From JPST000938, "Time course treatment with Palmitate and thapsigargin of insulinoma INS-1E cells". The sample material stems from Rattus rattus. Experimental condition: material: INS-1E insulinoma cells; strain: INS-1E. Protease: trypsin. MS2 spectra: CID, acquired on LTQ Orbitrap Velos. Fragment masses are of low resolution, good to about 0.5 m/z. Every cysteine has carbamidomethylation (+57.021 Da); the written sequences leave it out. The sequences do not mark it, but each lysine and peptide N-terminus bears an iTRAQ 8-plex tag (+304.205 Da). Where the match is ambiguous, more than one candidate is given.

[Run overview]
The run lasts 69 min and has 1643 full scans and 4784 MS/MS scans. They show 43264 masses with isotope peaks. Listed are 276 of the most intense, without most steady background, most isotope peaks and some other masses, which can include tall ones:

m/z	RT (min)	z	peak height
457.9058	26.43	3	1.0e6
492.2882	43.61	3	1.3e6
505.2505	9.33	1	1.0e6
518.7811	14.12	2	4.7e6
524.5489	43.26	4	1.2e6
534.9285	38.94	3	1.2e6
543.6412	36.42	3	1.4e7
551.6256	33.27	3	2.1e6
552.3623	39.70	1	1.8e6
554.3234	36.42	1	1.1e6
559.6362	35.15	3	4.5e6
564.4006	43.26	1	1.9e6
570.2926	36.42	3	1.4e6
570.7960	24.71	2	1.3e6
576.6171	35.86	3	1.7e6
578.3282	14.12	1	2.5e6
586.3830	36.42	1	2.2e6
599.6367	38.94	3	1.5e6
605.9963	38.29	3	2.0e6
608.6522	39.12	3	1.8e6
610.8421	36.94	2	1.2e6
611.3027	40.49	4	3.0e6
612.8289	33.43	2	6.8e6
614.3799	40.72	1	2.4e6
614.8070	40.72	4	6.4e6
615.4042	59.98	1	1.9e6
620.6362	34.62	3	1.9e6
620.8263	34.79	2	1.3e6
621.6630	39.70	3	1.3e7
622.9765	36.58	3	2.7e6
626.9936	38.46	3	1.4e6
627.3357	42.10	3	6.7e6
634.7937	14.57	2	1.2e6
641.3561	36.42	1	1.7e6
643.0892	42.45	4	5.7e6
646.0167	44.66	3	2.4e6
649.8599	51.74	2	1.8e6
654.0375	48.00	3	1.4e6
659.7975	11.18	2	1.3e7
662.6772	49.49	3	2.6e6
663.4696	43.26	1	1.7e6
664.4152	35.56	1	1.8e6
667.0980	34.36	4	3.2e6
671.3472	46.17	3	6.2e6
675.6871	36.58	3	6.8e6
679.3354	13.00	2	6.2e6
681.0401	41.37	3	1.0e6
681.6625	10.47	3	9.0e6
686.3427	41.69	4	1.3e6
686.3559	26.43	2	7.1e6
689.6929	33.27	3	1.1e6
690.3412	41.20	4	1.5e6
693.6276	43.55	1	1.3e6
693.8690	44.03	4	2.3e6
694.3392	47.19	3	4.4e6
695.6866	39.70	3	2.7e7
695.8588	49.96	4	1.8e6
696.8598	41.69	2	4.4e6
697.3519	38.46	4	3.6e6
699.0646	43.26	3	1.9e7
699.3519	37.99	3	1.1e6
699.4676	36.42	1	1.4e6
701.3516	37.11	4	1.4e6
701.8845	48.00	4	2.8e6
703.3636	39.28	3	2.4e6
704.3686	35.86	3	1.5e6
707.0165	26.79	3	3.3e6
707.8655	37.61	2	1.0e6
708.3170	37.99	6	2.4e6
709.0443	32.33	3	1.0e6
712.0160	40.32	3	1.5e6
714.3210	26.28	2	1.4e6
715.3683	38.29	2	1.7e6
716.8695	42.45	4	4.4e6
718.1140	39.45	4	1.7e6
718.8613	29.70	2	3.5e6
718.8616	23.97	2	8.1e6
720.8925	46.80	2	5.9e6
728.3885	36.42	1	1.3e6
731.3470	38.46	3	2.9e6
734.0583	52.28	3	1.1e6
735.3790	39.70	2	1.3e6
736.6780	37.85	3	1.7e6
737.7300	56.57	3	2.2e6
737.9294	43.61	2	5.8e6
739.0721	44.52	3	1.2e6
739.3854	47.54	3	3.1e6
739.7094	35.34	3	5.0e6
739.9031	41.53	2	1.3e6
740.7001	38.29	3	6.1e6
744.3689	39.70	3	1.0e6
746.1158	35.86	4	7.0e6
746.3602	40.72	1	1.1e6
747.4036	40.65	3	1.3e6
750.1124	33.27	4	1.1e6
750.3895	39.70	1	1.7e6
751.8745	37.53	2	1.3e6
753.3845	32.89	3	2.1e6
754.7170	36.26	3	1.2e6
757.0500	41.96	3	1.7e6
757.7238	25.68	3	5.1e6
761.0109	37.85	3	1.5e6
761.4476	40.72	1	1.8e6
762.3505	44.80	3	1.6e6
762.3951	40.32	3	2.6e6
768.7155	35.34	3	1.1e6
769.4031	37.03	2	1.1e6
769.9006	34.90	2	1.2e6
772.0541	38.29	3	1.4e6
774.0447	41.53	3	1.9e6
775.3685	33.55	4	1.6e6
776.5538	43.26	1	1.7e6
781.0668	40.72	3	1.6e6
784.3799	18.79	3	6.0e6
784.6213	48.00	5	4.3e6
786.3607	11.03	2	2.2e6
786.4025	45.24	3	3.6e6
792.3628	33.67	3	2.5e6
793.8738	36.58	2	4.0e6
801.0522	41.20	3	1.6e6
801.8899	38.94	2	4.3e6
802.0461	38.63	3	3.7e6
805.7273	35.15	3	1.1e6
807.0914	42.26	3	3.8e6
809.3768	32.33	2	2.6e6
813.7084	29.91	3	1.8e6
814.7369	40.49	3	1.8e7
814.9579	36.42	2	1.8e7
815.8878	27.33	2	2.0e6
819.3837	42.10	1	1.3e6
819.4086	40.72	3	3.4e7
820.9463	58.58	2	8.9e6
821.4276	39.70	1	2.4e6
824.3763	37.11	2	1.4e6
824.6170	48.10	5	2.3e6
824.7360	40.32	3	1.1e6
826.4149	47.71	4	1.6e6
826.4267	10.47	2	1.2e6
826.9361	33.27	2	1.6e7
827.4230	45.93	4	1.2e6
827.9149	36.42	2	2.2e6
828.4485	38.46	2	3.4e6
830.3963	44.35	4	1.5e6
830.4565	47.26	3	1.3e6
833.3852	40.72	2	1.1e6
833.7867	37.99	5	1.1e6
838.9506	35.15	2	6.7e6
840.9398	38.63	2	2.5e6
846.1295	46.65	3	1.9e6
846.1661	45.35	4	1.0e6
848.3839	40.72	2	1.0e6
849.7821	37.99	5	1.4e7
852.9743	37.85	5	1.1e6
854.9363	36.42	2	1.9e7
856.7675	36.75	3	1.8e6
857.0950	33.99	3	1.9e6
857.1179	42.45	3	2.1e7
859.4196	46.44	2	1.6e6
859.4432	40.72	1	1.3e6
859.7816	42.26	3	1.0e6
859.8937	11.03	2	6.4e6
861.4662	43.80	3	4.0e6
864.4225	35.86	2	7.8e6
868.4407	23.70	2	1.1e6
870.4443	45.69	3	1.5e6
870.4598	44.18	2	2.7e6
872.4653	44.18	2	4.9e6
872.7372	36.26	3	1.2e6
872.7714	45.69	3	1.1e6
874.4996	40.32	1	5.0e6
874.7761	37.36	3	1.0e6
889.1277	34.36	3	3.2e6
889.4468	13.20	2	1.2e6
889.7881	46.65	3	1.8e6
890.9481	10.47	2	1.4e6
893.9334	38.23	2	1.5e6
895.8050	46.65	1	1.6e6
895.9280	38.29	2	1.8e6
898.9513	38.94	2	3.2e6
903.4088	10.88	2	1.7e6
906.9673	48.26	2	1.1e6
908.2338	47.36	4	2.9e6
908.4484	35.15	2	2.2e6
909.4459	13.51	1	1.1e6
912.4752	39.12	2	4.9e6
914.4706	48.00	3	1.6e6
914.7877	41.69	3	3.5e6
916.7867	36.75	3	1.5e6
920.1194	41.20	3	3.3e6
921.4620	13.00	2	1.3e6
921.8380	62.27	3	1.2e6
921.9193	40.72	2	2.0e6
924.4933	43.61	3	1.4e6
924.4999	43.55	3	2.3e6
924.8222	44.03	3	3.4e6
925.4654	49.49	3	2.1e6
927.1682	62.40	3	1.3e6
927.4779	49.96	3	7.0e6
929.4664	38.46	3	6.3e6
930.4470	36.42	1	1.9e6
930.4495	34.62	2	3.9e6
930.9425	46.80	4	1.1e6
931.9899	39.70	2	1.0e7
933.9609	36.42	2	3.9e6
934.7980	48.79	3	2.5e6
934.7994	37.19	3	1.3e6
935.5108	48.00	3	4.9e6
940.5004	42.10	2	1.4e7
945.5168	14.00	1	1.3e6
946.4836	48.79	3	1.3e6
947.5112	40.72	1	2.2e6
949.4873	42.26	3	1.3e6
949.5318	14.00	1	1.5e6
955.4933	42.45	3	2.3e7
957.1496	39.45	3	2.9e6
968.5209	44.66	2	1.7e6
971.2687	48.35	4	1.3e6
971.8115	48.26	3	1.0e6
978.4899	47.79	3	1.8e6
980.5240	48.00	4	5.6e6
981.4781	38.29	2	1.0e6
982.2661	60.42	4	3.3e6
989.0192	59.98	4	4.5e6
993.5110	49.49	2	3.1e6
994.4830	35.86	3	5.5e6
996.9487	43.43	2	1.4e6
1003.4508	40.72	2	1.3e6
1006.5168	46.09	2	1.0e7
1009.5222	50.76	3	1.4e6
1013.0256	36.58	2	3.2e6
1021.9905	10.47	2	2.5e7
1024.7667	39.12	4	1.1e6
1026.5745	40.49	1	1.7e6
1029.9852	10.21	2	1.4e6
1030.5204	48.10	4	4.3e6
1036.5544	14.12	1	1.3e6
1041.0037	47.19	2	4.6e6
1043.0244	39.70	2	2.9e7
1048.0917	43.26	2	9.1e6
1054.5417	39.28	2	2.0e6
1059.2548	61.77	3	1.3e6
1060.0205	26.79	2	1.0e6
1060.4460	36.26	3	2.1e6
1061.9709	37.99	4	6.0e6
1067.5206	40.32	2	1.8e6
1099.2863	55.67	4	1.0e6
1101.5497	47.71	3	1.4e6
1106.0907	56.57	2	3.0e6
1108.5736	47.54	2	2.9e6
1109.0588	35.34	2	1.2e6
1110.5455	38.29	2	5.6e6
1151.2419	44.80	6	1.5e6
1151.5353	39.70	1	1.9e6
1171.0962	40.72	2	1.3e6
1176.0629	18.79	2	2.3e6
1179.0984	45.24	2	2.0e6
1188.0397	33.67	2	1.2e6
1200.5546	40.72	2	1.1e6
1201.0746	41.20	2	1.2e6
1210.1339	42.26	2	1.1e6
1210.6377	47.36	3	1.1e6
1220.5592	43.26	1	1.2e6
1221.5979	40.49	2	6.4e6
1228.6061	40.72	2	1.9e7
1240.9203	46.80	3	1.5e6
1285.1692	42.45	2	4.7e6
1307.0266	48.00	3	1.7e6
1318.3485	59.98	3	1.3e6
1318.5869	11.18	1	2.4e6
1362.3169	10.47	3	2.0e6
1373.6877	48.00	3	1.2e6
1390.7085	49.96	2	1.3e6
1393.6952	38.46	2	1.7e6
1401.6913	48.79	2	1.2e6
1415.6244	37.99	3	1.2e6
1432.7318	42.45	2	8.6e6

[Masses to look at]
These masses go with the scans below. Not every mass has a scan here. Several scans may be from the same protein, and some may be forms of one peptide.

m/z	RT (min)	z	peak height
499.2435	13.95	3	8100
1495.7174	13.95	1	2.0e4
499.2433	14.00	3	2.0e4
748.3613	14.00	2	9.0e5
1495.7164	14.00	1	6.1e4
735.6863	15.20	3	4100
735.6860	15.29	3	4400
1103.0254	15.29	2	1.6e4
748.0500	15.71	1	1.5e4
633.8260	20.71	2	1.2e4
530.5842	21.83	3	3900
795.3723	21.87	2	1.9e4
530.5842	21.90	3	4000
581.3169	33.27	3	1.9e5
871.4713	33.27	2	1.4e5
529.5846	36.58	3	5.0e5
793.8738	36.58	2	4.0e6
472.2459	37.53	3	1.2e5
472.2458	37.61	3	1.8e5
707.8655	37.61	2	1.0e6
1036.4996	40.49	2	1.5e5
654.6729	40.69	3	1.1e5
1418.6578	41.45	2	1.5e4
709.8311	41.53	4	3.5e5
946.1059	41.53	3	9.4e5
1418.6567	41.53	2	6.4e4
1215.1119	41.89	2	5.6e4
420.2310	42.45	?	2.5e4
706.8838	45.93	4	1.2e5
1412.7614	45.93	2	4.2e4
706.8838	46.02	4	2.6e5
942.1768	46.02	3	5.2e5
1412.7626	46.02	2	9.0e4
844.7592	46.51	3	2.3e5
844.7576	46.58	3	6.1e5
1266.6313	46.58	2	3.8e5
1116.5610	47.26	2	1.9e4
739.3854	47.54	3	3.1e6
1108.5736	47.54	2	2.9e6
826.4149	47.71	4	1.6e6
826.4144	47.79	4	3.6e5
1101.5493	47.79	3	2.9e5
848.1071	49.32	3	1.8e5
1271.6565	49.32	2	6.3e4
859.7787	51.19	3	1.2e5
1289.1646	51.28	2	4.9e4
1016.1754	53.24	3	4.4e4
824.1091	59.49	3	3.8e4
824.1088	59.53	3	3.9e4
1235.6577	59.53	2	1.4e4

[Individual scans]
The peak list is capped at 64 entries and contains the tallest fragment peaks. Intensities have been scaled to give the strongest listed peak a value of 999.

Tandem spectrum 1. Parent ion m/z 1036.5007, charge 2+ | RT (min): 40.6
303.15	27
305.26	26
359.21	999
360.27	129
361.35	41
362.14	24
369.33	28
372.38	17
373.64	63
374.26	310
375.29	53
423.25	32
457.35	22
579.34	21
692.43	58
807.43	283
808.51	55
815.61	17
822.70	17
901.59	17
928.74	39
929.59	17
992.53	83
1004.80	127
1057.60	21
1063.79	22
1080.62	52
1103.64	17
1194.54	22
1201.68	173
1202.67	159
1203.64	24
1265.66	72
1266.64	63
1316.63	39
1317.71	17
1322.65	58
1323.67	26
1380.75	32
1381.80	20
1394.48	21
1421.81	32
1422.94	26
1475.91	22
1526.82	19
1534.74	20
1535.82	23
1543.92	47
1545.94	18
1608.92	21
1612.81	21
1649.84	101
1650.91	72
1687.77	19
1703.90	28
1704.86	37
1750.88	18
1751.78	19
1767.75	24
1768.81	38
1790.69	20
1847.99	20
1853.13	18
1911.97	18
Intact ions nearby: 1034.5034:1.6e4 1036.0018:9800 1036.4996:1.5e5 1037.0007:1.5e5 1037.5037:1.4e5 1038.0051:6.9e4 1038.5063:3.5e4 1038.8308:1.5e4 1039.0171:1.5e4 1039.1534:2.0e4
Peptide candidates:
  CNLDGSELEVIDTM[Oxidation]R: firm
From: Prolow-density lipoprotein receptor-related protein 1 (Lrp1, G3V928, Rattus norvegicus)
Peak assignments: 305.26 y2-NH3, 423.25 y3, 579.34 b2, 692.43 b3, 807.43 b4, 808.51 b4 M+1, 992.53 y8, 1080.62 b7, 1265.66 y11, 1266.64 y11 M+1, 1322.65 b9, 1323.67 b9 M+1, 1380.75 y12, 1381.80 y12 M+1, 1421.81 b10, 1422.94 b10 M+1, 1534.74 b11, 1535.82 b11 M+1, 1649.84 b12, 1650.91 b12 M+1, 1750.88 b13, 1751.78 b13 M+1

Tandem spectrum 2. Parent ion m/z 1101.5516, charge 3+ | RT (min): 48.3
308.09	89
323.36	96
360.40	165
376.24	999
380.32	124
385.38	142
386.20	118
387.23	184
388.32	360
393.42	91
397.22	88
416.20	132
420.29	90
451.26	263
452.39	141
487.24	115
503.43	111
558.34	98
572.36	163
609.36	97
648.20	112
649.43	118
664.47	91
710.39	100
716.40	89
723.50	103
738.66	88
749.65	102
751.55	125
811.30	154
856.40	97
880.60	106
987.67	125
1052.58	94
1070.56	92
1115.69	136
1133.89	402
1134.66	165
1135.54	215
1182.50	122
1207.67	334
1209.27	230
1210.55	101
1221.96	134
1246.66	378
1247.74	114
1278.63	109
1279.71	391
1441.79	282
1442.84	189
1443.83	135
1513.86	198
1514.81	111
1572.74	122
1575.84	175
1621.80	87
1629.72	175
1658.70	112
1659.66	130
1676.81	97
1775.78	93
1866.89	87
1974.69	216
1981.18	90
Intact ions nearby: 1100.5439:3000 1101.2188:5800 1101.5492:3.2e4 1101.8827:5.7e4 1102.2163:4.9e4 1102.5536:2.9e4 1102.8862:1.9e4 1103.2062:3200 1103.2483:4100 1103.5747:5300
Peptide candidates:
  AVEFQEAQAYADDNSLLFM[Oxidation]ETSAK: firm
From: small monomeric GTPase (Rab5c, F7ERX6, Rattus norvegicus)
Peak assignments: 376.24 b1, 420.29 y5++, 451.26 y1, 609.36 y3, 710.39 y4, 723.50 a4, 751.55 b4, 1207.67 b8, 1246.66 y8, 1247.74 y8 M+1, 1278.63 b9, 1441.79 b10, 1442.84 b10 M+1

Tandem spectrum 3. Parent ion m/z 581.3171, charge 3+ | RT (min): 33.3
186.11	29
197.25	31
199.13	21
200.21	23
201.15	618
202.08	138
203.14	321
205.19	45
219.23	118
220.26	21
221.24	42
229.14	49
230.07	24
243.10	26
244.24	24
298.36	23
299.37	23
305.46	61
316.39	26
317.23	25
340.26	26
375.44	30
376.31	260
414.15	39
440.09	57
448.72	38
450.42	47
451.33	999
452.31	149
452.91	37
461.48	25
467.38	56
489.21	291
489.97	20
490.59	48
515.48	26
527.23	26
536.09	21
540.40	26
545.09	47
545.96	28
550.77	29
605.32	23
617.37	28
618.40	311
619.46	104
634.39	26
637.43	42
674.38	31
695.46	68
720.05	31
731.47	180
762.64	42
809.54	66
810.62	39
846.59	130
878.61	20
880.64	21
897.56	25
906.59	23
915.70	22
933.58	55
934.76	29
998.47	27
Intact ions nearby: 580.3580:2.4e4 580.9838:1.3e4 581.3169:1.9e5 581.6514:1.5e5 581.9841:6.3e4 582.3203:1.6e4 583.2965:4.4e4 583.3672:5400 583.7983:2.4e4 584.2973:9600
Peptide candidates:
  ALELDSNN[Deamidated]EK: good
  ALELDSN[Deamidated]NEK: speculative
From: Peptidyl-prolyl cis-trans isomerase FKBP4 (Fkbp4, Q9QVC8, Rattus norvegicus)
Peak assignments, assuming the first: 376.31 b1, 451.33 y1, 452.31 y1 M+1, 461.48 a2, 489.21 b2, 618.40 b3, 619.46 b3 M+1, 695.46 y3, 731.47 b4, 809.54 y4, 810.62 y4 M+1, 846.59 b5, 933.58 b6, 934.76 b6 M+1

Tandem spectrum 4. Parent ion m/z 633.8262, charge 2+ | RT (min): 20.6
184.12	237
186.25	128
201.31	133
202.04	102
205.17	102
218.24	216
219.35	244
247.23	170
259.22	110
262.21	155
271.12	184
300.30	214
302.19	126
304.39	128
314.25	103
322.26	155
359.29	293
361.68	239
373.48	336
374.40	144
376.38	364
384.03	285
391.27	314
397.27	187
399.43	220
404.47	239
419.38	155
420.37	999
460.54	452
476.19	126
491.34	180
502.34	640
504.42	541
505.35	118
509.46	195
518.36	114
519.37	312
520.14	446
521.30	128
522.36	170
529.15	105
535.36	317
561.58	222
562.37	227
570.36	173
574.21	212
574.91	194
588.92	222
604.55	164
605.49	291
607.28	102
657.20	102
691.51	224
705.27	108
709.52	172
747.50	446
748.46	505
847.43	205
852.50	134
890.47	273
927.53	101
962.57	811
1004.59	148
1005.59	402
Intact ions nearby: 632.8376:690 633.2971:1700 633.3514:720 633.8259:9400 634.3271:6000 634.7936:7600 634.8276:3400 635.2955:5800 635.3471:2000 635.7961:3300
Peptide candidates:
  DVLDEESR: good
From: Sorting nexin-16 (Snx16, P57769, Rattus norvegicus)
Peak assignments: 262.21 y2, 391.27 y3, 420.37 b1, 491.34 a2, 519.37 b2, 520.14 y4, 521.30 y4 M+1, 604.55 a3, 747.50 b4, 748.46 y6, 847.43 y7, 1005.59 b6

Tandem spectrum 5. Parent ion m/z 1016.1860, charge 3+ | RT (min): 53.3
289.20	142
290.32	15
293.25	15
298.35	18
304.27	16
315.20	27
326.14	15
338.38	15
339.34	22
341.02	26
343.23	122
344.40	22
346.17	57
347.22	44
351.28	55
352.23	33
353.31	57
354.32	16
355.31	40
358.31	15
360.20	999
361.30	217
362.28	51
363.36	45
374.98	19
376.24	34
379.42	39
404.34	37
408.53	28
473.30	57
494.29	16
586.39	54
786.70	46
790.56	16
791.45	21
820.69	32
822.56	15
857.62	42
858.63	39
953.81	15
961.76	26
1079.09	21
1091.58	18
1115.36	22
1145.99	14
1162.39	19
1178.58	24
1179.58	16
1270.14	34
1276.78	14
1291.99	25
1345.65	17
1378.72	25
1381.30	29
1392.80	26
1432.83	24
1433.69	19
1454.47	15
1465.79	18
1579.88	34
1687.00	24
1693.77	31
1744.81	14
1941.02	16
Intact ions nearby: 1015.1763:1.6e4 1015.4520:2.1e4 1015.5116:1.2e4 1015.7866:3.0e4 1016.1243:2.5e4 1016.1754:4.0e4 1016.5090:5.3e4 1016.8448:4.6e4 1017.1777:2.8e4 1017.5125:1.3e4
Peptide candidates: unidentified

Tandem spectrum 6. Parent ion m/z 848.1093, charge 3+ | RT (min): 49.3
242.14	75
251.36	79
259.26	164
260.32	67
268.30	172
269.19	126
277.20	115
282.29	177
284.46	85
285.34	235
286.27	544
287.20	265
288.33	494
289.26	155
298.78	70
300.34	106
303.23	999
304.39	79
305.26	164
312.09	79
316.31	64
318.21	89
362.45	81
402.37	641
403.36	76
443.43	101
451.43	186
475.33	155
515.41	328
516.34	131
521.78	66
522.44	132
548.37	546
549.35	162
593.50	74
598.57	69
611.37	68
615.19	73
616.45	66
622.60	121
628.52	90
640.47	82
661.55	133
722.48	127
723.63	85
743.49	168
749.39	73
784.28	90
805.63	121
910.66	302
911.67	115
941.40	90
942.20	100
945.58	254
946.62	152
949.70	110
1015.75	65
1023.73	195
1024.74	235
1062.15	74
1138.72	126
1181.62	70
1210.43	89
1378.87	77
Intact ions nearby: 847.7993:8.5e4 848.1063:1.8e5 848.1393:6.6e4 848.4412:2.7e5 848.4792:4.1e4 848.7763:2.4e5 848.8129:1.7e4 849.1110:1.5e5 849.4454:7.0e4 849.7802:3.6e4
Peptide candidates:
  GIFCQIDSGSDLTTDLIVQR: firm
From: Ethanolamine-phosphate cytidylyltransferase (Pcyt2, O88637, Rattus norvegicus)
Peak assignments: 286.27 y2-NH3, 303.23 y2, 402.37 y3, 403.36 y3 M+1, 475.33 b2, 515.41 y4, 516.34 y4 M+1, 611.37 y5-NH3, 628.52 y5, 743.49 y6, 910.66 b5, 911.67 b5 M+1, 945.58 y8, 946.62 y8 M+1, 1023.73 b6, 1062.15 b17-H2O++, 1138.72 b7

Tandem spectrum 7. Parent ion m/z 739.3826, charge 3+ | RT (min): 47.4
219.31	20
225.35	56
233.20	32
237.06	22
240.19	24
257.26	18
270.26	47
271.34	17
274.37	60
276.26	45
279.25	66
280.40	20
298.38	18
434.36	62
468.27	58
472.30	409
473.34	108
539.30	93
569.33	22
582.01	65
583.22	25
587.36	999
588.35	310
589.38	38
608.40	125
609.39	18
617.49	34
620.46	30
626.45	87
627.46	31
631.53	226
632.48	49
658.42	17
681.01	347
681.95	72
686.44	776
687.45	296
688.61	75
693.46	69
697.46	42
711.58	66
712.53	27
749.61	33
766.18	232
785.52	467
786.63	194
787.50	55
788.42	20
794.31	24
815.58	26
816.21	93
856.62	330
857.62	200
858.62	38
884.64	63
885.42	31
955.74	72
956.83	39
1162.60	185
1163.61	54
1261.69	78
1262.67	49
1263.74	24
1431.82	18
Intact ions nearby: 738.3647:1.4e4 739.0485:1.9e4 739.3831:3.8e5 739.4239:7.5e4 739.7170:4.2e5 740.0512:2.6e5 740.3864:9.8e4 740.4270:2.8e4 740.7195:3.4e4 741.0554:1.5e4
Peptide candidates:
  EGETYYDVVAVVDPVTR: firm
From: UDP-glucose:glycoprotein glucosyltransferase 1 (Uggt1, Q9JLA3, Rattus norvegicus)
Peak assignments: 276.26 y2, 434.36 b1, 472.30 y4, 569.33 y5-H2O, 587.36 y5, 588.35 y5 M+1, 620.46 b3, 631.53 b8++, 681.01 b9++, 686.44 y6, 687.45 y6 M+1, 693.46 a4, 766.18 b11++, 785.52 y7, 786.63 y7 M+1, 815.58 b12++, 856.62 y8, 857.62 y8 M+1, 884.64 b5, 955.74 y9, 956.83 y9 M+1, 1162.60 b7, 1163.61 b7 M+1, 1261.69 b8, 1262.67 b8 M+1, 1431.82 b10

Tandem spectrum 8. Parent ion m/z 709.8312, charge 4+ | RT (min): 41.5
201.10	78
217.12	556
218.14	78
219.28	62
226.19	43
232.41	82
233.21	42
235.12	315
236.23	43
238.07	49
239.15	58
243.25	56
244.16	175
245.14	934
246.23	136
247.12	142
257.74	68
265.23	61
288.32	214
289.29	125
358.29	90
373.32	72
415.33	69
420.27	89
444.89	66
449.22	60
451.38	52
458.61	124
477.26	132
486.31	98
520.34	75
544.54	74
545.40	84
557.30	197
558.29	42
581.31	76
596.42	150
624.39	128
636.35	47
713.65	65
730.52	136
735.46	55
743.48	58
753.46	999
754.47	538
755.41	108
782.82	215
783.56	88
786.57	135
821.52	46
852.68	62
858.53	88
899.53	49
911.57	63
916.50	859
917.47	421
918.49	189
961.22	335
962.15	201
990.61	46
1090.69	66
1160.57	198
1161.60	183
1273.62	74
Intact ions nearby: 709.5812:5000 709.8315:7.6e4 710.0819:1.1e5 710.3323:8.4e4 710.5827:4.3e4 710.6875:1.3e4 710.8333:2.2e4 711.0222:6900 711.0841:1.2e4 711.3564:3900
Peptide candidates:
  DGM[Oxidation]EYPFIGEGEPHVDGEPGDLR: firm
From: DnaJ homolog subfamily B member 11 (Dnajb11, Q6TUG0, Rattus norvegicus)
Peak assignments: 288.32 y2, 420.27 b1, 477.26 b2, 557.30 y5, 558.29 y5 M+1, 596.42 a3 or y11++, 624.39 b3, 730.52 b10++, 735.46 b4-H2O, 743.48 y7, 753.46 b4, 754.47 b4 M+1, 782.82 y15++, 858.53 y8, 916.50 b5, 917.47 b5 M+1, 961.22 y18++, 1160.57 b7, 1161.60 b7 M+1, 1273.62 b8

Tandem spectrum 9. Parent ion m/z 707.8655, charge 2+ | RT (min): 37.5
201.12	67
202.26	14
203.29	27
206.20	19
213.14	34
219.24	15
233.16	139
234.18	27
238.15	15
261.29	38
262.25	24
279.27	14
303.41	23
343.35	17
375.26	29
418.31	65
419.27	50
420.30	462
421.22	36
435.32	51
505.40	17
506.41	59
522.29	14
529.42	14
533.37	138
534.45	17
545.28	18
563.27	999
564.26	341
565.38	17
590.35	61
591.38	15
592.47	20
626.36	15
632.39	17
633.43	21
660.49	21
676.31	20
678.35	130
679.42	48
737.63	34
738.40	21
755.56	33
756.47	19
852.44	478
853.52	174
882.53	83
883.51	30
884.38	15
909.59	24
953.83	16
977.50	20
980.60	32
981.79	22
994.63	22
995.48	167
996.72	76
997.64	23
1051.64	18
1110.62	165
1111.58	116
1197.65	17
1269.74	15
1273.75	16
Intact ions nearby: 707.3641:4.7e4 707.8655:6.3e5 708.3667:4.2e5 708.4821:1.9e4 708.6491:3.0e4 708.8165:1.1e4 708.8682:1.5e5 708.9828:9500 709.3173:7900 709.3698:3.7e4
Peptide candidates:
  DLGFN[Deamidated]GAPYR: firm
From: FACT complex subunit (Supt16h, D4A4J0, Rattus norvegicus)
Peak assignments: 418.31 y3-NH3, 420.30 b1, 421.22 b1 M+1, 435.32 y3, 505.40 a2, 506.41 y4, 533.37 b2, 534.45 b2 M+1, 563.27 y5, 564.26 y5 M+1, 590.35 b3, 591.38 b3 M+1, 678.35 y6, 679.42 y6 M+1, 852.44 b5, 853.52 b5 M+1, 882.53 y8, 883.51 y8 M+1, 909.59 b6, 977.50 y9-H2O, 980.60 b7, 981.79 b7 M+1, 995.48 y9

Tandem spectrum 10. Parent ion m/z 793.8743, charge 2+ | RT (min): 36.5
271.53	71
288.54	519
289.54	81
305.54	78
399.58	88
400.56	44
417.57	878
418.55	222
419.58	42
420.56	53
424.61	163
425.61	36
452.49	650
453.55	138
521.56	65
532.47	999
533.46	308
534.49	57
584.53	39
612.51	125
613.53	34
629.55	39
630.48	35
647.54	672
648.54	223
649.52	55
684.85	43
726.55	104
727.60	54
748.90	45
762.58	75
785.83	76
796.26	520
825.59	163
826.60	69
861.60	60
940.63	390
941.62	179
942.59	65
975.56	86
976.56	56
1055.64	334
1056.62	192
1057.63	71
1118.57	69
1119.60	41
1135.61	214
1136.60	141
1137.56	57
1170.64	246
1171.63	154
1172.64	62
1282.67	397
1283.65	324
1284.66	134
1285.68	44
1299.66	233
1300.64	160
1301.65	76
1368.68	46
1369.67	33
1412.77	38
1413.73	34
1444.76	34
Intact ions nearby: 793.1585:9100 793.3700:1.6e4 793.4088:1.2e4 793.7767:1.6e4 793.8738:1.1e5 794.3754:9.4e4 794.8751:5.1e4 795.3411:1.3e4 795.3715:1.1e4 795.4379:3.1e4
Peptide candidates:
  FCNVDDDELR: firm
From: Cullin-associated NEDD8-dissociated protein 1 (Cand1, P97536, Rattus norvegicus)
Peak assignments: 288.54 y2, 417.57 y3, 418.55 y3 M+1, 452.49 b1, 453.55 b1 M+1, 532.47 y4, 533.46 y4 M+1, 584.53 a2, 612.51 b2, 613.53 b2 M+1, 629.55 y5-H2O, 647.54 y5, 648.54 y5 M+1, 726.55 b3, 727.60 b3 M+1, 762.58 y6, 825.59 b4, 826.60 b4 M+1, 861.60 y7, 940.63 b5, 941.62 b5 M+1, 975.56 y8, 976.56 y8 M+1, 1055.64 b6, 1056.62 b6 M+1, 1118.57 y9-NH3, 1119.60 y9-NH3 M+1, 1135.61 y9, 1136.60 y9 M+1, 1170.64 b7, 1171.63 b7 M+1, 1282.67 b8-NH3, 1283.65 b8-NH3 M+1, 1299.66 b8, 1300.64 b8 M+1, 1412.77 b9, 1413.73 b9 M+1

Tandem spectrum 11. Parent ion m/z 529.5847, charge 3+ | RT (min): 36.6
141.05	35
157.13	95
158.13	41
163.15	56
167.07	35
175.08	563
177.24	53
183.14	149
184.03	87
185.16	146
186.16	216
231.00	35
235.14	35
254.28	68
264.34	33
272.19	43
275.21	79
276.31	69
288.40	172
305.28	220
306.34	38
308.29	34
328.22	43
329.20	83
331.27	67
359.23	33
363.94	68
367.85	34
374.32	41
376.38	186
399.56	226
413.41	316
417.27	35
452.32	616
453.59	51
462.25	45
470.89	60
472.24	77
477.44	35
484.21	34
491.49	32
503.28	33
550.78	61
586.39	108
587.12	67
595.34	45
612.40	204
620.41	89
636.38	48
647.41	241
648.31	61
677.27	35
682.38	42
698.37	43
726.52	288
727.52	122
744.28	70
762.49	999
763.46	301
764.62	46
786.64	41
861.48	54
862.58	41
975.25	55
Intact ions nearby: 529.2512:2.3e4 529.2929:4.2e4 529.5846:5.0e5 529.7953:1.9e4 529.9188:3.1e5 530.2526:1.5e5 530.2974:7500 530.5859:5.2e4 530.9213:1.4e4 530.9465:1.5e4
Same neutral mass as scan 10, in a different charge state and at about the same time. Shared peaks include that scan's b1, b2, b3, y2, y3, y5, y6 and y7.
Peptide candidates:
  FCNVDDDELR: firm
From: Cullin-associated NEDD8-dissociated protein 1 (Cand1, P97536, Rattus norvegicus)
Peak assignments: 157.13 y1-H2O, 175.08 y1, 288.40 y2, 413.41 b4++, 417.27 y3, 452.32 b1, 470.89 b5++, 612.40 b2, 647.41 y5, 648.31 y5 M+1, 726.52 b3, 727.52 b3 M+1, 762.49 y6, 763.46 y6 M+1, 861.48 y7

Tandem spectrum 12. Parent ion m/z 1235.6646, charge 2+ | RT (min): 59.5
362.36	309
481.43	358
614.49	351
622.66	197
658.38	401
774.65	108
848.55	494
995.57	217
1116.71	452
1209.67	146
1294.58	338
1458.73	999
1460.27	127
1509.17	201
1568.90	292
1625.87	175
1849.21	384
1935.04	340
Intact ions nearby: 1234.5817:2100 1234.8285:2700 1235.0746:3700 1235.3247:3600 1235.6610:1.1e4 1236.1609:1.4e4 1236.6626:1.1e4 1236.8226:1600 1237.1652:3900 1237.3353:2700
Peptide candidates:
  GFIQVYVDQVDEDIVAVTR: good
From: Glycogen debranching enzyme (Agl, A6HVA9, Rattus norvegicus)
Peak assignments: 362.36 b1, 481.43 a2, 622.66 b3, 658.38 y6, 995.57 b6-NH3, 1116.71 y10, 1209.67 b8-NH3, 1458.73 y13, 1568.90 b11, 1849.21 y16

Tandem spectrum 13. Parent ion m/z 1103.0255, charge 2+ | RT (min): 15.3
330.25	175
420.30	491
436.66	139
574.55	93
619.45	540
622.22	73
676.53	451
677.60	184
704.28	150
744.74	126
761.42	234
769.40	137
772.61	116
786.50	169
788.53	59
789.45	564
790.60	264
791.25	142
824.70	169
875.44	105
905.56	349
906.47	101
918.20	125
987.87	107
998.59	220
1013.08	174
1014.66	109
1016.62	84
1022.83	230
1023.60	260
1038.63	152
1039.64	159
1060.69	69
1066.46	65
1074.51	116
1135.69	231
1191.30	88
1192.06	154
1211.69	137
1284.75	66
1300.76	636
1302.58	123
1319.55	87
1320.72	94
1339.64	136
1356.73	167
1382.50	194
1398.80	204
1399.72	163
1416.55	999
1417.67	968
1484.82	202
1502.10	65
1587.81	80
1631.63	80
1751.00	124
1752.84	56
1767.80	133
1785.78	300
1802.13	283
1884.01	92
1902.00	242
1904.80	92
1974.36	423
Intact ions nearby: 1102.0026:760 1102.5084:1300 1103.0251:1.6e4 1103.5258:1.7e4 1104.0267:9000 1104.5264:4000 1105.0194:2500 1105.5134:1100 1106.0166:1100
Peptide candidates:
  DAQGLPGAGGGDNSGTAENGR: firm
From: R3H domain containing 2 (R3hdm2, A0A0G2K4E8, Rattus norvegicus)
Peak assignments: 420.30 b1, 619.45 b3, 676.53 b4, 677.60 b4 M+1, 704.28 y7, 761.42 a5, 772.61 b5-NH3, 789.45 b5, 790.60 b5 M+1, 791.25 y8, 905.56 y9, 906.47 y9 M+1, 1014.66 b8, 1060.69 y11-NH3, 1300.76 b12, 1302.58 y15-NH3, 1319.55 y15, 1416.55 y16, 1417.67 y16 M+1, 1484.82 b14-NH3, 1502.10 b14, 1785.78 y20

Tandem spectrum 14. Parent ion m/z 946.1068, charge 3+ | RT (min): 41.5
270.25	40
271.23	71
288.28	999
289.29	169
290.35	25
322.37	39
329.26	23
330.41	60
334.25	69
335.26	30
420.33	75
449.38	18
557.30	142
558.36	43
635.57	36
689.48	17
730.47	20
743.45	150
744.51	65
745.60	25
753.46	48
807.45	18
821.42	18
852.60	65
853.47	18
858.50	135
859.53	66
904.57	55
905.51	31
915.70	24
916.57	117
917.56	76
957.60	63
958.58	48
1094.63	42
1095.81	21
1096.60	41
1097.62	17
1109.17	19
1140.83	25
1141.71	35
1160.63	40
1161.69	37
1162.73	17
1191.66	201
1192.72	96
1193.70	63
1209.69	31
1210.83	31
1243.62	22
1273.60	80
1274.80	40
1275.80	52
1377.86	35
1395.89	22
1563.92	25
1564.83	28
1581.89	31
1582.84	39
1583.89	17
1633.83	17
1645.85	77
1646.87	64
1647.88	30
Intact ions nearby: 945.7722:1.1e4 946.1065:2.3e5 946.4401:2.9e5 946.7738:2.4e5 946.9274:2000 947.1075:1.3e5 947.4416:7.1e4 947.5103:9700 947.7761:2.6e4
The same neutral mass as scan 8, at another charge and at about the same time. Shared peaks include that scan's b4, b5, b7, b8, y2, y5, y7 and y8.
Peptide candidates:
  DGM[Oxidation]EYPFIGEGEPHVDGEPGDLR: firm
From: DnaJ homolog subfamily B member 11 (Dnajb11, Q6TUG0, Rattus norvegicus)
Peak assignments: 270.25 y2-H2O, 271.23 y2-NH3, 288.28 y2, 420.33 b1, 449.38 a2, 557.30 y5, 558.36 y5 M+1, 743.45 y7, 744.51 y7 M+1, 753.46 b4, 858.50 y8, 859.53 y8 M+1, 916.57 b5, 917.56 b5 M+1, 957.60 y9, 958.58 y9 M+1, 1094.63 y10, 1095.81 y10 M+1, 1140.83 b18++, 1160.63 b7, 1161.69 b7 M+1, 1191.66 y11, 1192.72 y11 M+1, 1273.60 b8, 1274.80 b8 M+1, 1377.86 y13, 1563.92 y15, 1564.83 y15 M+1, 1645.85 b12, 1646.87 b12 M+1

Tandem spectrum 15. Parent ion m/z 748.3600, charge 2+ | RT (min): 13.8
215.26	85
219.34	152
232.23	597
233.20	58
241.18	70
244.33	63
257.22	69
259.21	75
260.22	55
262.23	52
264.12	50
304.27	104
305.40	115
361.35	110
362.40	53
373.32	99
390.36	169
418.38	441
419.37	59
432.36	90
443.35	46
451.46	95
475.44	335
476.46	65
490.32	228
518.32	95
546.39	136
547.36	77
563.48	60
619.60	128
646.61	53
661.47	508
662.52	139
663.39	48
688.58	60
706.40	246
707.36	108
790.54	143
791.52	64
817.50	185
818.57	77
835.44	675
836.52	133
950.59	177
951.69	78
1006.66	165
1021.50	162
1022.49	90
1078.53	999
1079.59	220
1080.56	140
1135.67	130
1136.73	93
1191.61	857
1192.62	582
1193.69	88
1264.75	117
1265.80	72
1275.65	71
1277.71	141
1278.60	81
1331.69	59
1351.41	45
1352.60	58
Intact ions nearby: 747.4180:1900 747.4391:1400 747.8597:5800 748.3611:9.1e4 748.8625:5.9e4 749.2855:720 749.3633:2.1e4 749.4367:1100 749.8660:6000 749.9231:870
Peptide candidates:
  LGADESEEEGR: firm
From: Nardilysin (Nrdc, P47245, Rattus norvegicus)
Peak assignments: 215.26 y2-NH3, 232.23 y2, 361.35 y3, 390.36 a1, 418.38 b1, 419.37 b1 M+1, 475.44 b2, 476.46 b2 M+1, 490.32 y4, 518.32 a3, 546.39 b3, 661.47 b4, 662.52 b4 M+1, 706.40 y6, 707.36 y6 M+1, 790.54 b5, 791.52 b5 M+1, 817.50 y7-H2O, 818.57 y7-H2O M+1, 835.44 y7, 836.52 y7 M+1, 950.59 y8, 951.69 y8 M+1, 1006.66 b7, 1021.50 y9, 1022.49 y9 M+1, 1078.53 y10, 1079.59 y10 M+1, 1135.67 b8, 1136.73 b8 M+1, 1264.75 b9, 1265.80 b9 M+1

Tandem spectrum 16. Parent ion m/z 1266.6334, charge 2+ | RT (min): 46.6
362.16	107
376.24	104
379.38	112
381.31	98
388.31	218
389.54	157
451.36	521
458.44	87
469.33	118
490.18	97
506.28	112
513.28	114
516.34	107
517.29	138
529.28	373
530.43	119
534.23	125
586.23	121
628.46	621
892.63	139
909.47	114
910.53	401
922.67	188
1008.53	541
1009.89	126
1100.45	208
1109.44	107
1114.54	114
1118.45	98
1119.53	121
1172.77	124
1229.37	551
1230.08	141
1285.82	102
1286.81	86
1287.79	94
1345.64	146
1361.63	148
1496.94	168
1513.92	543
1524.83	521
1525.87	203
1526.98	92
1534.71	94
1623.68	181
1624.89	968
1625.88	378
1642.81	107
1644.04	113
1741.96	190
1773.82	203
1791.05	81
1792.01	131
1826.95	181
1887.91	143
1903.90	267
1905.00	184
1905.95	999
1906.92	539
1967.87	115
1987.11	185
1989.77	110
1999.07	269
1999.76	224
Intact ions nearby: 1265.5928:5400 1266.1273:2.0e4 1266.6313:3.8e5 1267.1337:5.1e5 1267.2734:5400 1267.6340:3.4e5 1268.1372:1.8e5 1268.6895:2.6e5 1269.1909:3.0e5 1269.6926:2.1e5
Peptide candidates:
  TQPYDVYDQVEFDVPIGSR: firm
From: NADH dehydrogenase [ubiquinone] iron-sulfur protein 2, mitochondrial (Ndufs2, Q641Y2, Rattus norvegicus)
Peak assignments: 506.28 a2, 516.34 b2-H2O, 517.29 b2-NH3, 529.28 y5, 530.43 y5 M+1, 534.23 b2, 628.46 y6, 892.63 b5-NH3, 909.47 b5, 1008.53 b6, 1118.45 y10, 1361.63 y12, 1496.94 b10-NH3, 1513.92 b10, 1524.83 y13, 1525.87 y13 M+1, 1623.68 y14, 1624.89 b11-H2O, 1625.88 b11-H2O M+1, 1642.81 b11, 1887.91 b13-NH3, 1987.11 b14-NH3, 1999.07 y17

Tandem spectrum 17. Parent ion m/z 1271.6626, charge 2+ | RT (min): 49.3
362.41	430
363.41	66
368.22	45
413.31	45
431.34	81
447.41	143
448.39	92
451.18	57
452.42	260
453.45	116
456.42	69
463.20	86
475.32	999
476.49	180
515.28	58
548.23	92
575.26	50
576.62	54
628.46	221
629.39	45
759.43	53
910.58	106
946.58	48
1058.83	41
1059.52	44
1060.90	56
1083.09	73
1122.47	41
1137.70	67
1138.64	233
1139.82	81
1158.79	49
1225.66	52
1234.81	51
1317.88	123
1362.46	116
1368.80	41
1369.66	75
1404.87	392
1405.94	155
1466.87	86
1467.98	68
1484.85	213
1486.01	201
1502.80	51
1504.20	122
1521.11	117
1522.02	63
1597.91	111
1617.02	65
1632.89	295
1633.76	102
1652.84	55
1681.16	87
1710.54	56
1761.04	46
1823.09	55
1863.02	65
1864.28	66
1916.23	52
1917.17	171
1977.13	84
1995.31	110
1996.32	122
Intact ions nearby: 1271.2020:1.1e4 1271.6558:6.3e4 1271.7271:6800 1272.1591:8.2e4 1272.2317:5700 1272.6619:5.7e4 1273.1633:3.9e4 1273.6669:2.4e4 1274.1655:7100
The same neutral mass as scan 6, at another charge and at about the same time. Recurring here: that scan's b2, b5, b7, y4 and y5.
Peptide candidates:
  GIFCQIDSGSDLTTDLIVQR: firm
From: Ethanolamine-phosphate cytidylyltransferase (Pcyt2, O88637, Rattus norvegicus)
Peak assignments: 362.41 b1, 363.41 b1 M+1, 447.41 a2, 475.32 b2, 476.49 b2 M+1, 515.28 y4, 628.46 y5, 629.39 y5 M+1, 910.58 b5, 1058.83 y9, 1138.64 b7, 1139.82 b7 M+1, 1225.66 b8, 1317.88 y12, 1369.66 b10, 1404.87 y13, 1405.94 y13 M+1, 1466.87 b11-H2O, 1467.98 b11-H2O M+1, 1484.85 b11, 1486.01 b11 M+1, 1502.80 y14-NH3, 1597.91 b12, 1632.89 y15, 1633.76 y15 M+1, 1761.04 y16

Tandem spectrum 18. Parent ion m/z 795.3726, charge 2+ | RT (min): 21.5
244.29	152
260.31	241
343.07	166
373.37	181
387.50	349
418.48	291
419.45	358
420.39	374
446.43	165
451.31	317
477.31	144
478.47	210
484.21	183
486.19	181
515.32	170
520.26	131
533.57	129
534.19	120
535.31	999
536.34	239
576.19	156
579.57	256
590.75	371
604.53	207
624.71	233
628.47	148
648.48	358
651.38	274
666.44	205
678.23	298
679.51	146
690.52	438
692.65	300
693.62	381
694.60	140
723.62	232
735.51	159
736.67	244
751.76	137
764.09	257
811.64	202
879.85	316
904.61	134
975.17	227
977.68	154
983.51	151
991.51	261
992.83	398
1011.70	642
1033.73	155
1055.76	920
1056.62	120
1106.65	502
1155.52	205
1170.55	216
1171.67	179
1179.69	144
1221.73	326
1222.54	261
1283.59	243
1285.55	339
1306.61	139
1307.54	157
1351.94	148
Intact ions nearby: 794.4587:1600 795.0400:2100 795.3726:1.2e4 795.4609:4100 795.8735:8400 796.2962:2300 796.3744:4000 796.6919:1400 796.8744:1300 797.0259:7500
Peptide candidates:
  DDLYAEQM[Oxidation]ER: firm
From: FACT complex subunit (Supt16h, D4A4J0, Rattus norvegicus)
Peak assignments: 420.39 b1, 451.31 y3, 535.31 b2, 536.34 b2 M+1, 579.57 y4, 648.48 b3, 811.64 b4, 1011.70 b6, 1055.76 y8, 1056.62 y8 M+1, 1170.55 y9, 1171.67 y9 M+1

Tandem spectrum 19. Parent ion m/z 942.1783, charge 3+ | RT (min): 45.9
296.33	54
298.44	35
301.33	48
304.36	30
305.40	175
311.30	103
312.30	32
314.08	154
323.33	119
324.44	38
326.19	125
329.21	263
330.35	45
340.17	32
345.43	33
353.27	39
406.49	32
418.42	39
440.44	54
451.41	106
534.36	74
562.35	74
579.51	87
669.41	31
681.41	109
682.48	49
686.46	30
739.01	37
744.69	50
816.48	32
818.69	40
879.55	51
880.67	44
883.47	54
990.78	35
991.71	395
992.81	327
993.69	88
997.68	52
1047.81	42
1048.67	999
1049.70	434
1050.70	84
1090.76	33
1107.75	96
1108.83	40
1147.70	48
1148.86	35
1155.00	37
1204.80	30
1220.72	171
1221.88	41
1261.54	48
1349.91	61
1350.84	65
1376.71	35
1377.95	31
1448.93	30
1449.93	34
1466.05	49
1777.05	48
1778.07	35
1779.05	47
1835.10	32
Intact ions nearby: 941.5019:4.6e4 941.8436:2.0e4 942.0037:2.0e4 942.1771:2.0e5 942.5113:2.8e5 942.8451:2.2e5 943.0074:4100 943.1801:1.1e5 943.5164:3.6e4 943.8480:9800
Peptide candidates:
  TQFPTLDIEVDGGVGPDTVQK: firm
From: Ribulose-phosphate 3-epimerase (Rpe, A0A8I6GEB4, Rattus norvegicus)
Peak assignments: 406.49 b1, 451.41 y1, 534.36 b2, 562.35 y2-NH3, 579.51 y2, 681.41 b3, 682.48 b3 M+1, 879.55 b5, 991.71 y6, 1048.67 y7, 1049.70 y7 M+1, 1090.76 b7-NH3, 1107.75 b7, 1108.83 b7 M+1, 1147.70 y8, 1148.86 y8 M+1, 1204.80 y9, 1220.72 b8, 1221.88 b8 M+1, 1349.91 b9, 1376.71 y11, 1448.93 b10, 1777.05 b14, 1778.07 b14 M+1

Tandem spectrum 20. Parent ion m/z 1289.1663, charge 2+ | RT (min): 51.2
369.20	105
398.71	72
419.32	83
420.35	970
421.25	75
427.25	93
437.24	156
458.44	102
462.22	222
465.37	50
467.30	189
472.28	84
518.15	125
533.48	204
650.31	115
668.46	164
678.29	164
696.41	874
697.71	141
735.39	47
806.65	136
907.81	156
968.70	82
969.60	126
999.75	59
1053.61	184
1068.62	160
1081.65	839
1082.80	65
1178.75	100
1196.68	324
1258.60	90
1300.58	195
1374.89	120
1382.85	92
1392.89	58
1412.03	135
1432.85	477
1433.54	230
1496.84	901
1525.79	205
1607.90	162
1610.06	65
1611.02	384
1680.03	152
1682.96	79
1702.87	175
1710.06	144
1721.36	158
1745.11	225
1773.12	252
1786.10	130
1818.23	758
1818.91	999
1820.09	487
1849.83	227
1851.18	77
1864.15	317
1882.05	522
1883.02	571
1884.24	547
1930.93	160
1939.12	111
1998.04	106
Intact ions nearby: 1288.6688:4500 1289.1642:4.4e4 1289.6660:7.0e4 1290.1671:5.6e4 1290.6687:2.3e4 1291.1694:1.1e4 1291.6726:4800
Peptide candidates:
  DLYPLM[Oxidation]NVDDLYGTLYVPR: firm
From: Sarcosine dehydrogenase, mitochondrial (Sardh, Q64380, Rattus norvegicus)
Peak assignments: 420.35 b1, 421.25 b1 M+1, 533.48 b2, 668.46 a3, 696.41 b3, 968.70 y8, 1053.61 b6, 1081.65 y9, 1082.80 y9 M+1, 1178.75 y10-H2O, 1196.68 y10, 1392.89 y12-H2O, 1496.84 b10, 1610.06 b11, 1773.12 b12, 1882.05 y16, 1883.02 y16 M+1, 1930.93 b14

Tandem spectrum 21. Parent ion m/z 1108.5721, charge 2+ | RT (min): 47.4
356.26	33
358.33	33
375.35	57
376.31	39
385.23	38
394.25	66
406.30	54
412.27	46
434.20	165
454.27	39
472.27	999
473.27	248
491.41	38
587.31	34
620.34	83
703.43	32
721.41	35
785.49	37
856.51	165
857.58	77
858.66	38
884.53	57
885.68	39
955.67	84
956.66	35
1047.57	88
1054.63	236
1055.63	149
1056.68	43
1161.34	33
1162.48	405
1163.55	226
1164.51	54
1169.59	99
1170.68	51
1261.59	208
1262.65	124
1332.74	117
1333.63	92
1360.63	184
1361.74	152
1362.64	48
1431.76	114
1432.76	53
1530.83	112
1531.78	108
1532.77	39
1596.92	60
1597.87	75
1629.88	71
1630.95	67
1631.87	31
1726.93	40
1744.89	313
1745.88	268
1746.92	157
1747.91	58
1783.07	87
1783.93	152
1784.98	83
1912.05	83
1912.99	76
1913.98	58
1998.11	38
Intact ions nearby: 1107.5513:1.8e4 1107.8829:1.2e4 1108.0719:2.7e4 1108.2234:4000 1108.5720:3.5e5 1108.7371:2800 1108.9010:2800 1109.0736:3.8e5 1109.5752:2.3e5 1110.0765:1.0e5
The same neutral mass as scan 7, in a different charge state and at about the same time. The peaks in common include scan 7's b7, b8, b10, y4, y5, y7, y8 and y9.
Peptide candidates:
  EGETYYDVVAVVDPVTR: firm
From: UDP-glucose:glycoprotein glucosyltransferase 1 (Uggt1, Q9JLA3, Rattus norvegicus)
Peak assignments: 358.33 y3-NH3, 375.35 y3, 406.30 a1, 434.20 b1, 454.27 y4-H2O, 472.27 y4, 491.41 b2, 587.31 y5, 620.34 b3, 703.43 b4-H2O, 721.41 b4, 785.49 y7, 856.51 y8, 857.58 y8 M+1, 884.53 b5, 885.68 b5 M+1, 955.67 y9, 956.66 y9 M+1, 1047.57 b6, 1054.63 y10, 1055.63 y10 M+1, 1162.48 b7, 1163.55 b7 M+1, 1169.59 y11, 1170.68 y11 M+1, 1261.59 b8, 1262.65 b8 M+1, 1332.74 y12, 1333.63 y12 M+1, 1360.63 b9, 1361.74 b9 M+1, 1431.76 b10, 1432.76 b10 M+1, 1530.83 b11, 1531.78 b11 M+1, 1596.92 y14, 1629.88 b12, 1630.95 b12 M+1, 1726.93 b13-H2O, 1744.89 b13, 1745.88 b13 M+1, 1783.07 y16

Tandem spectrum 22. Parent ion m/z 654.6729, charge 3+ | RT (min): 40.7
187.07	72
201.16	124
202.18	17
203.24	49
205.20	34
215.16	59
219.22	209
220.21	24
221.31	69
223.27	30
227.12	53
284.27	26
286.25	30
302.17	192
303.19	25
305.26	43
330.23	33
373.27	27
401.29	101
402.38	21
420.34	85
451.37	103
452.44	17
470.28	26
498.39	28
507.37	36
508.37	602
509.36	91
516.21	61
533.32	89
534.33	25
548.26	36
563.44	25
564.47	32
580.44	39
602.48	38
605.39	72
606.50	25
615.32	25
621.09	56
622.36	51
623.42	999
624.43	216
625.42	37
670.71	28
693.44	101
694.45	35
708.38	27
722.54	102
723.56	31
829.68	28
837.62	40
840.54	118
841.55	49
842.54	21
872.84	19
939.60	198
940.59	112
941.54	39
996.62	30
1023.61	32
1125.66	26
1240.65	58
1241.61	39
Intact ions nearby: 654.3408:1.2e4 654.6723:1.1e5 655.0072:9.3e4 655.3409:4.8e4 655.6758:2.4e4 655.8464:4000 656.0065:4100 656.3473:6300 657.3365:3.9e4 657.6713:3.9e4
Peptide candidates:
  DLCFVGEDVDGK: firm
From: CTP synthase 2 (Ctps2, Q5U2N0, Rattus norvegicus)
Peak assignments: 420.34 b1, 451.37 y1, 452.44 y1 M+1, 508.37 y2, 509.36 y2 M+1, 533.32 b2, 534.33 b2 M+1, 563.44 b7++, 605.39 y3-H2O, 623.42 y3, 624.43 y3 M+1, 693.44 b3, 694.45 b3 M+1, 722.54 y4, 723.56 y4 M+1, 837.62 y5, 840.54 b4, 841.55 b4 M+1, 939.60 b5, 940.59 b5 M+1, 996.62 b6, 1023.61 y7, 1125.66 b7, 1240.65 b8, 1241.61 b8 M+1

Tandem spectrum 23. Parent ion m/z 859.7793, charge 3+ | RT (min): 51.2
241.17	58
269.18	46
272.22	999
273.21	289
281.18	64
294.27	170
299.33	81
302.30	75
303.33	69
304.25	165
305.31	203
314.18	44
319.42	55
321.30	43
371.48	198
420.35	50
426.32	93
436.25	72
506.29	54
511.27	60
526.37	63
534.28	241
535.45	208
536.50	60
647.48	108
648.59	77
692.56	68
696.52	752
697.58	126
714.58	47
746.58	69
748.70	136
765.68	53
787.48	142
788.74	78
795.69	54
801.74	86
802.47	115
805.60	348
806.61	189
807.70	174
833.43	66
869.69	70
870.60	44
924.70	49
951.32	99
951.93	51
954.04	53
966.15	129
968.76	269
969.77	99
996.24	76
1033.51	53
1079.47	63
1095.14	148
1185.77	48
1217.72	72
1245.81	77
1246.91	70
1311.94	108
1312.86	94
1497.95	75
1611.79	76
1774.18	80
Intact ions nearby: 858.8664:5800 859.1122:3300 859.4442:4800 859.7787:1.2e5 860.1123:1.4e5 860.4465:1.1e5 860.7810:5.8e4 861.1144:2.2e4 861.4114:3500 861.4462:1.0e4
Same neutral mass as scan 20, in a different charge state and at about the same time. Recurring here: that scan's b1, b3 and y8.
Peptide candidates:
  DLYPLM[Oxidation]NVDDLYGTLYVPR: firm
From: Sarcosine dehydrogenase, mitochondrial (Sardh, Q64380, Rattus norvegicus)
Peak assignments: 272.22 y2, 371.48 y3, 420.35 b1, 534.28 y4, 647.48 y5, 696.52 b3, 697.58 b3 M+1, 748.70 y6, 787.48 y7-H2O, 805.60 y7, 806.61 y7 M+1, 966.15 b14++, 968.76 y8, 969.77 y8 M+1, 1095.14 b16-H2O++, 1311.94 y11, 1312.86 y11 M+1

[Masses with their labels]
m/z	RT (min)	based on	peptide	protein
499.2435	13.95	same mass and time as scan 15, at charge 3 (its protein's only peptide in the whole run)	LGADESEEEGR	Nrdc (rests on one peptide)
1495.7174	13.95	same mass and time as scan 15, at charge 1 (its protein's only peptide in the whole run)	LGADESEEEGR	Nrdc (rests on one peptide)
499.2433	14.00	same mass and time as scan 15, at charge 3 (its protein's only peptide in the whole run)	LGADESEEEGR	Nrdc (rests on one peptide)
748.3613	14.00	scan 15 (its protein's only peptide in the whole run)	LGADESEEEGR	Nrdc (rests on one peptide)
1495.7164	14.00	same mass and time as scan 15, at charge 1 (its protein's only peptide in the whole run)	LGADESEEEGR	Nrdc (rests on one peptide)
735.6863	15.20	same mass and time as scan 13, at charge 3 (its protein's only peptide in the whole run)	DAQGLPGAGGGDNSGTAENGR	R3hdm2 (rests on one peptide)
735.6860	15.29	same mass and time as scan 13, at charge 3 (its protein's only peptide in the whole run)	DAQGLPGAGGGDNSGTAENGR	R3hdm2 (rests on one peptide)
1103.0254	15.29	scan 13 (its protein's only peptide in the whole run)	DAQGLPGAGGGDNSGTAENGR	R3hdm2 (rests on one peptide)
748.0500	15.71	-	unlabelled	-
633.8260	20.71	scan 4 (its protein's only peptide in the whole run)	DVLDEESR	Snx16 (rests on one peptide)
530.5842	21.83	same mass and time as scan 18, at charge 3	DDLYAEQM[Oxidation]ER	Supt16h
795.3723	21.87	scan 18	DDLYAEQM[Oxidation]ER	Supt16h
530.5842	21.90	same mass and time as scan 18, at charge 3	DDLYAEQM[Oxidation]ER	Supt16h
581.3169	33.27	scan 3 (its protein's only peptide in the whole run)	ALELDSNN[Deamidated]EK (site uncertain)	Fkbp4 (rests on one peptide)
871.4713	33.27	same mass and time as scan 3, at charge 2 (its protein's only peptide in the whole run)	ALELDSNN[Deamidated]EK (site uncertain)	Fkbp4 (rests on one peptide)
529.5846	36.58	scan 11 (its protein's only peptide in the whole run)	FCNVDDDELR	Cand1 (rests on one peptide)
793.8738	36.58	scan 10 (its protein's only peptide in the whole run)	FCNVDDDELR	Cand1 (rests on one peptide)
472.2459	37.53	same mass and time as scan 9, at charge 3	DLGFN[Deamidated]GAPYR	Supt16h
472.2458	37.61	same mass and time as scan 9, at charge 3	DLGFN[Deamidated]GAPYR	Supt16h
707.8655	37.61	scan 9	DLGFN[Deamidated]GAPYR	Supt16h
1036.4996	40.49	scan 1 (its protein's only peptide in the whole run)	CNLDGSELEVIDTM[Oxidation]R	Lrp1 (rests on one peptide)
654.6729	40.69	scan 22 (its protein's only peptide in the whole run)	DLCFVGEDVDGK	Ctps2 (rests on one peptide)
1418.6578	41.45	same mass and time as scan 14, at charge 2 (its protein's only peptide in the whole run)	DGM[Oxidation]EYPFIGEGEPHVDGEPGDLR	Dnajb11 (rests on one peptide)
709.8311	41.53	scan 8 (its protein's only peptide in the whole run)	DGM[Oxidation]EYPFIGEGEPHVDGEPGDLR	Dnajb11 (rests on one peptide)
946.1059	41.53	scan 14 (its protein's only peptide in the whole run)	DGM[Oxidation]EYPFIGEGEPHVDGEPGDLR	Dnajb11 (rests on one peptide)
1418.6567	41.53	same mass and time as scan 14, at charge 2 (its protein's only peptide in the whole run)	DGM[Oxidation]EYPFIGEGEPHVDGEPGDLR	Dnajb11 (rests on one peptide)
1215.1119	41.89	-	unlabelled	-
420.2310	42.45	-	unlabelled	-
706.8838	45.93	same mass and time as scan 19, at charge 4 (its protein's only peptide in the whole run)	TQFPTLDIEVDGGVGPDTVQK	Rpe (rests on one peptide)
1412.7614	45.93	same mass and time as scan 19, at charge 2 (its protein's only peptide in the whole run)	TQFPTLDIEVDGGVGPDTVQK	Rpe (rests on one peptide)
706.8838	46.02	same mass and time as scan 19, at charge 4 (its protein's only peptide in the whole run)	TQFPTLDIEVDGGVGPDTVQK	Rpe (rests on one peptide)
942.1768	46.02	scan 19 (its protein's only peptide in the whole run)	TQFPTLDIEVDGGVGPDTVQK	Rpe (rests on one peptide)
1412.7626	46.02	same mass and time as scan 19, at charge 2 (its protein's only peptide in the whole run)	TQFPTLDIEVDGGVGPDTVQK	Rpe (rests on one peptide)
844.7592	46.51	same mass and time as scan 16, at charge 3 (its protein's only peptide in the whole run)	TQPYDVYDQVEFDVPIGSR	Ndufs2 (rests on one peptide)
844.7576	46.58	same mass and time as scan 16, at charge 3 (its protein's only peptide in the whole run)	TQPYDVYDQVEFDVPIGSR	Ndufs2 (rests on one peptide)
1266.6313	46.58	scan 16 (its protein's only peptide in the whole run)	TQPYDVYDQVEFDVPIGSR	Ndufs2 (rests on one peptide)
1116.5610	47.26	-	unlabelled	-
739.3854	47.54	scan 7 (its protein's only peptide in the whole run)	EGETYYDVVAVVDPVTR	Uggt1 (rests on one peptide)
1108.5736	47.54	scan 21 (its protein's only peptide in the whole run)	EGETYYDVVAVVDPVTR	Uggt1 (rests on one peptide)
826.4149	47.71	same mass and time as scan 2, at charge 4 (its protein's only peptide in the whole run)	AVEFQEAQAYADDNSLLFM[Oxidation]ETSAK	Rab5c (rests on one peptide)
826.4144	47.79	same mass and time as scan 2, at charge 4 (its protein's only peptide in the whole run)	AVEFQEAQAYADDNSLLFM[Oxidation]ETSAK	Rab5c (rests on one peptide)
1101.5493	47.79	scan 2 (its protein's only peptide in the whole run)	AVEFQEAQAYADDNSLLFM[Oxidation]ETSAK	Rab5c (rests on one peptide)
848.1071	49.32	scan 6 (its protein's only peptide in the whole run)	GIFCQIDSGSDLTTDLIVQR	Pcyt2 (rests on one peptide)
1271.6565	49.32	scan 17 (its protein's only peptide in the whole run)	GIFCQIDSGSDLTTDLIVQR	Pcyt2 (rests on one peptide)
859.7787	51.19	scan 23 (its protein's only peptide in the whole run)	DLYPLM[Oxidation]NVDDLYGTLYVPR	Sardh (rests on one peptide)
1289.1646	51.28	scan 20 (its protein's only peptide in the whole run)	DLYPLM[Oxidation]NVDDLYGTLYVPR	Sardh (rests on one peptide)
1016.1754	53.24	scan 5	unlabelled	-
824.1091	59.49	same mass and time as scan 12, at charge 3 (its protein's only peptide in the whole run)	GFIQVYVDQVDEDIVAVTR	Agl (rests on one peptide)
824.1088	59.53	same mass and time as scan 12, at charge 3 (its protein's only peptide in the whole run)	GFIQVYVDQVDEDIVAVTR	Agl (rests on one peptide)
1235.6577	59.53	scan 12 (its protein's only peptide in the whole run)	GFIQVYVDQVDEDIVAVTR	Agl (rests on one peptide)

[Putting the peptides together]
- Scans 9 and 18: 2 peptides of FACT complex subunit (Supt16h, D4A4J0, Rattus norvegicus). These scans cover residues 761-770 and 803-812 of its 1047 residues.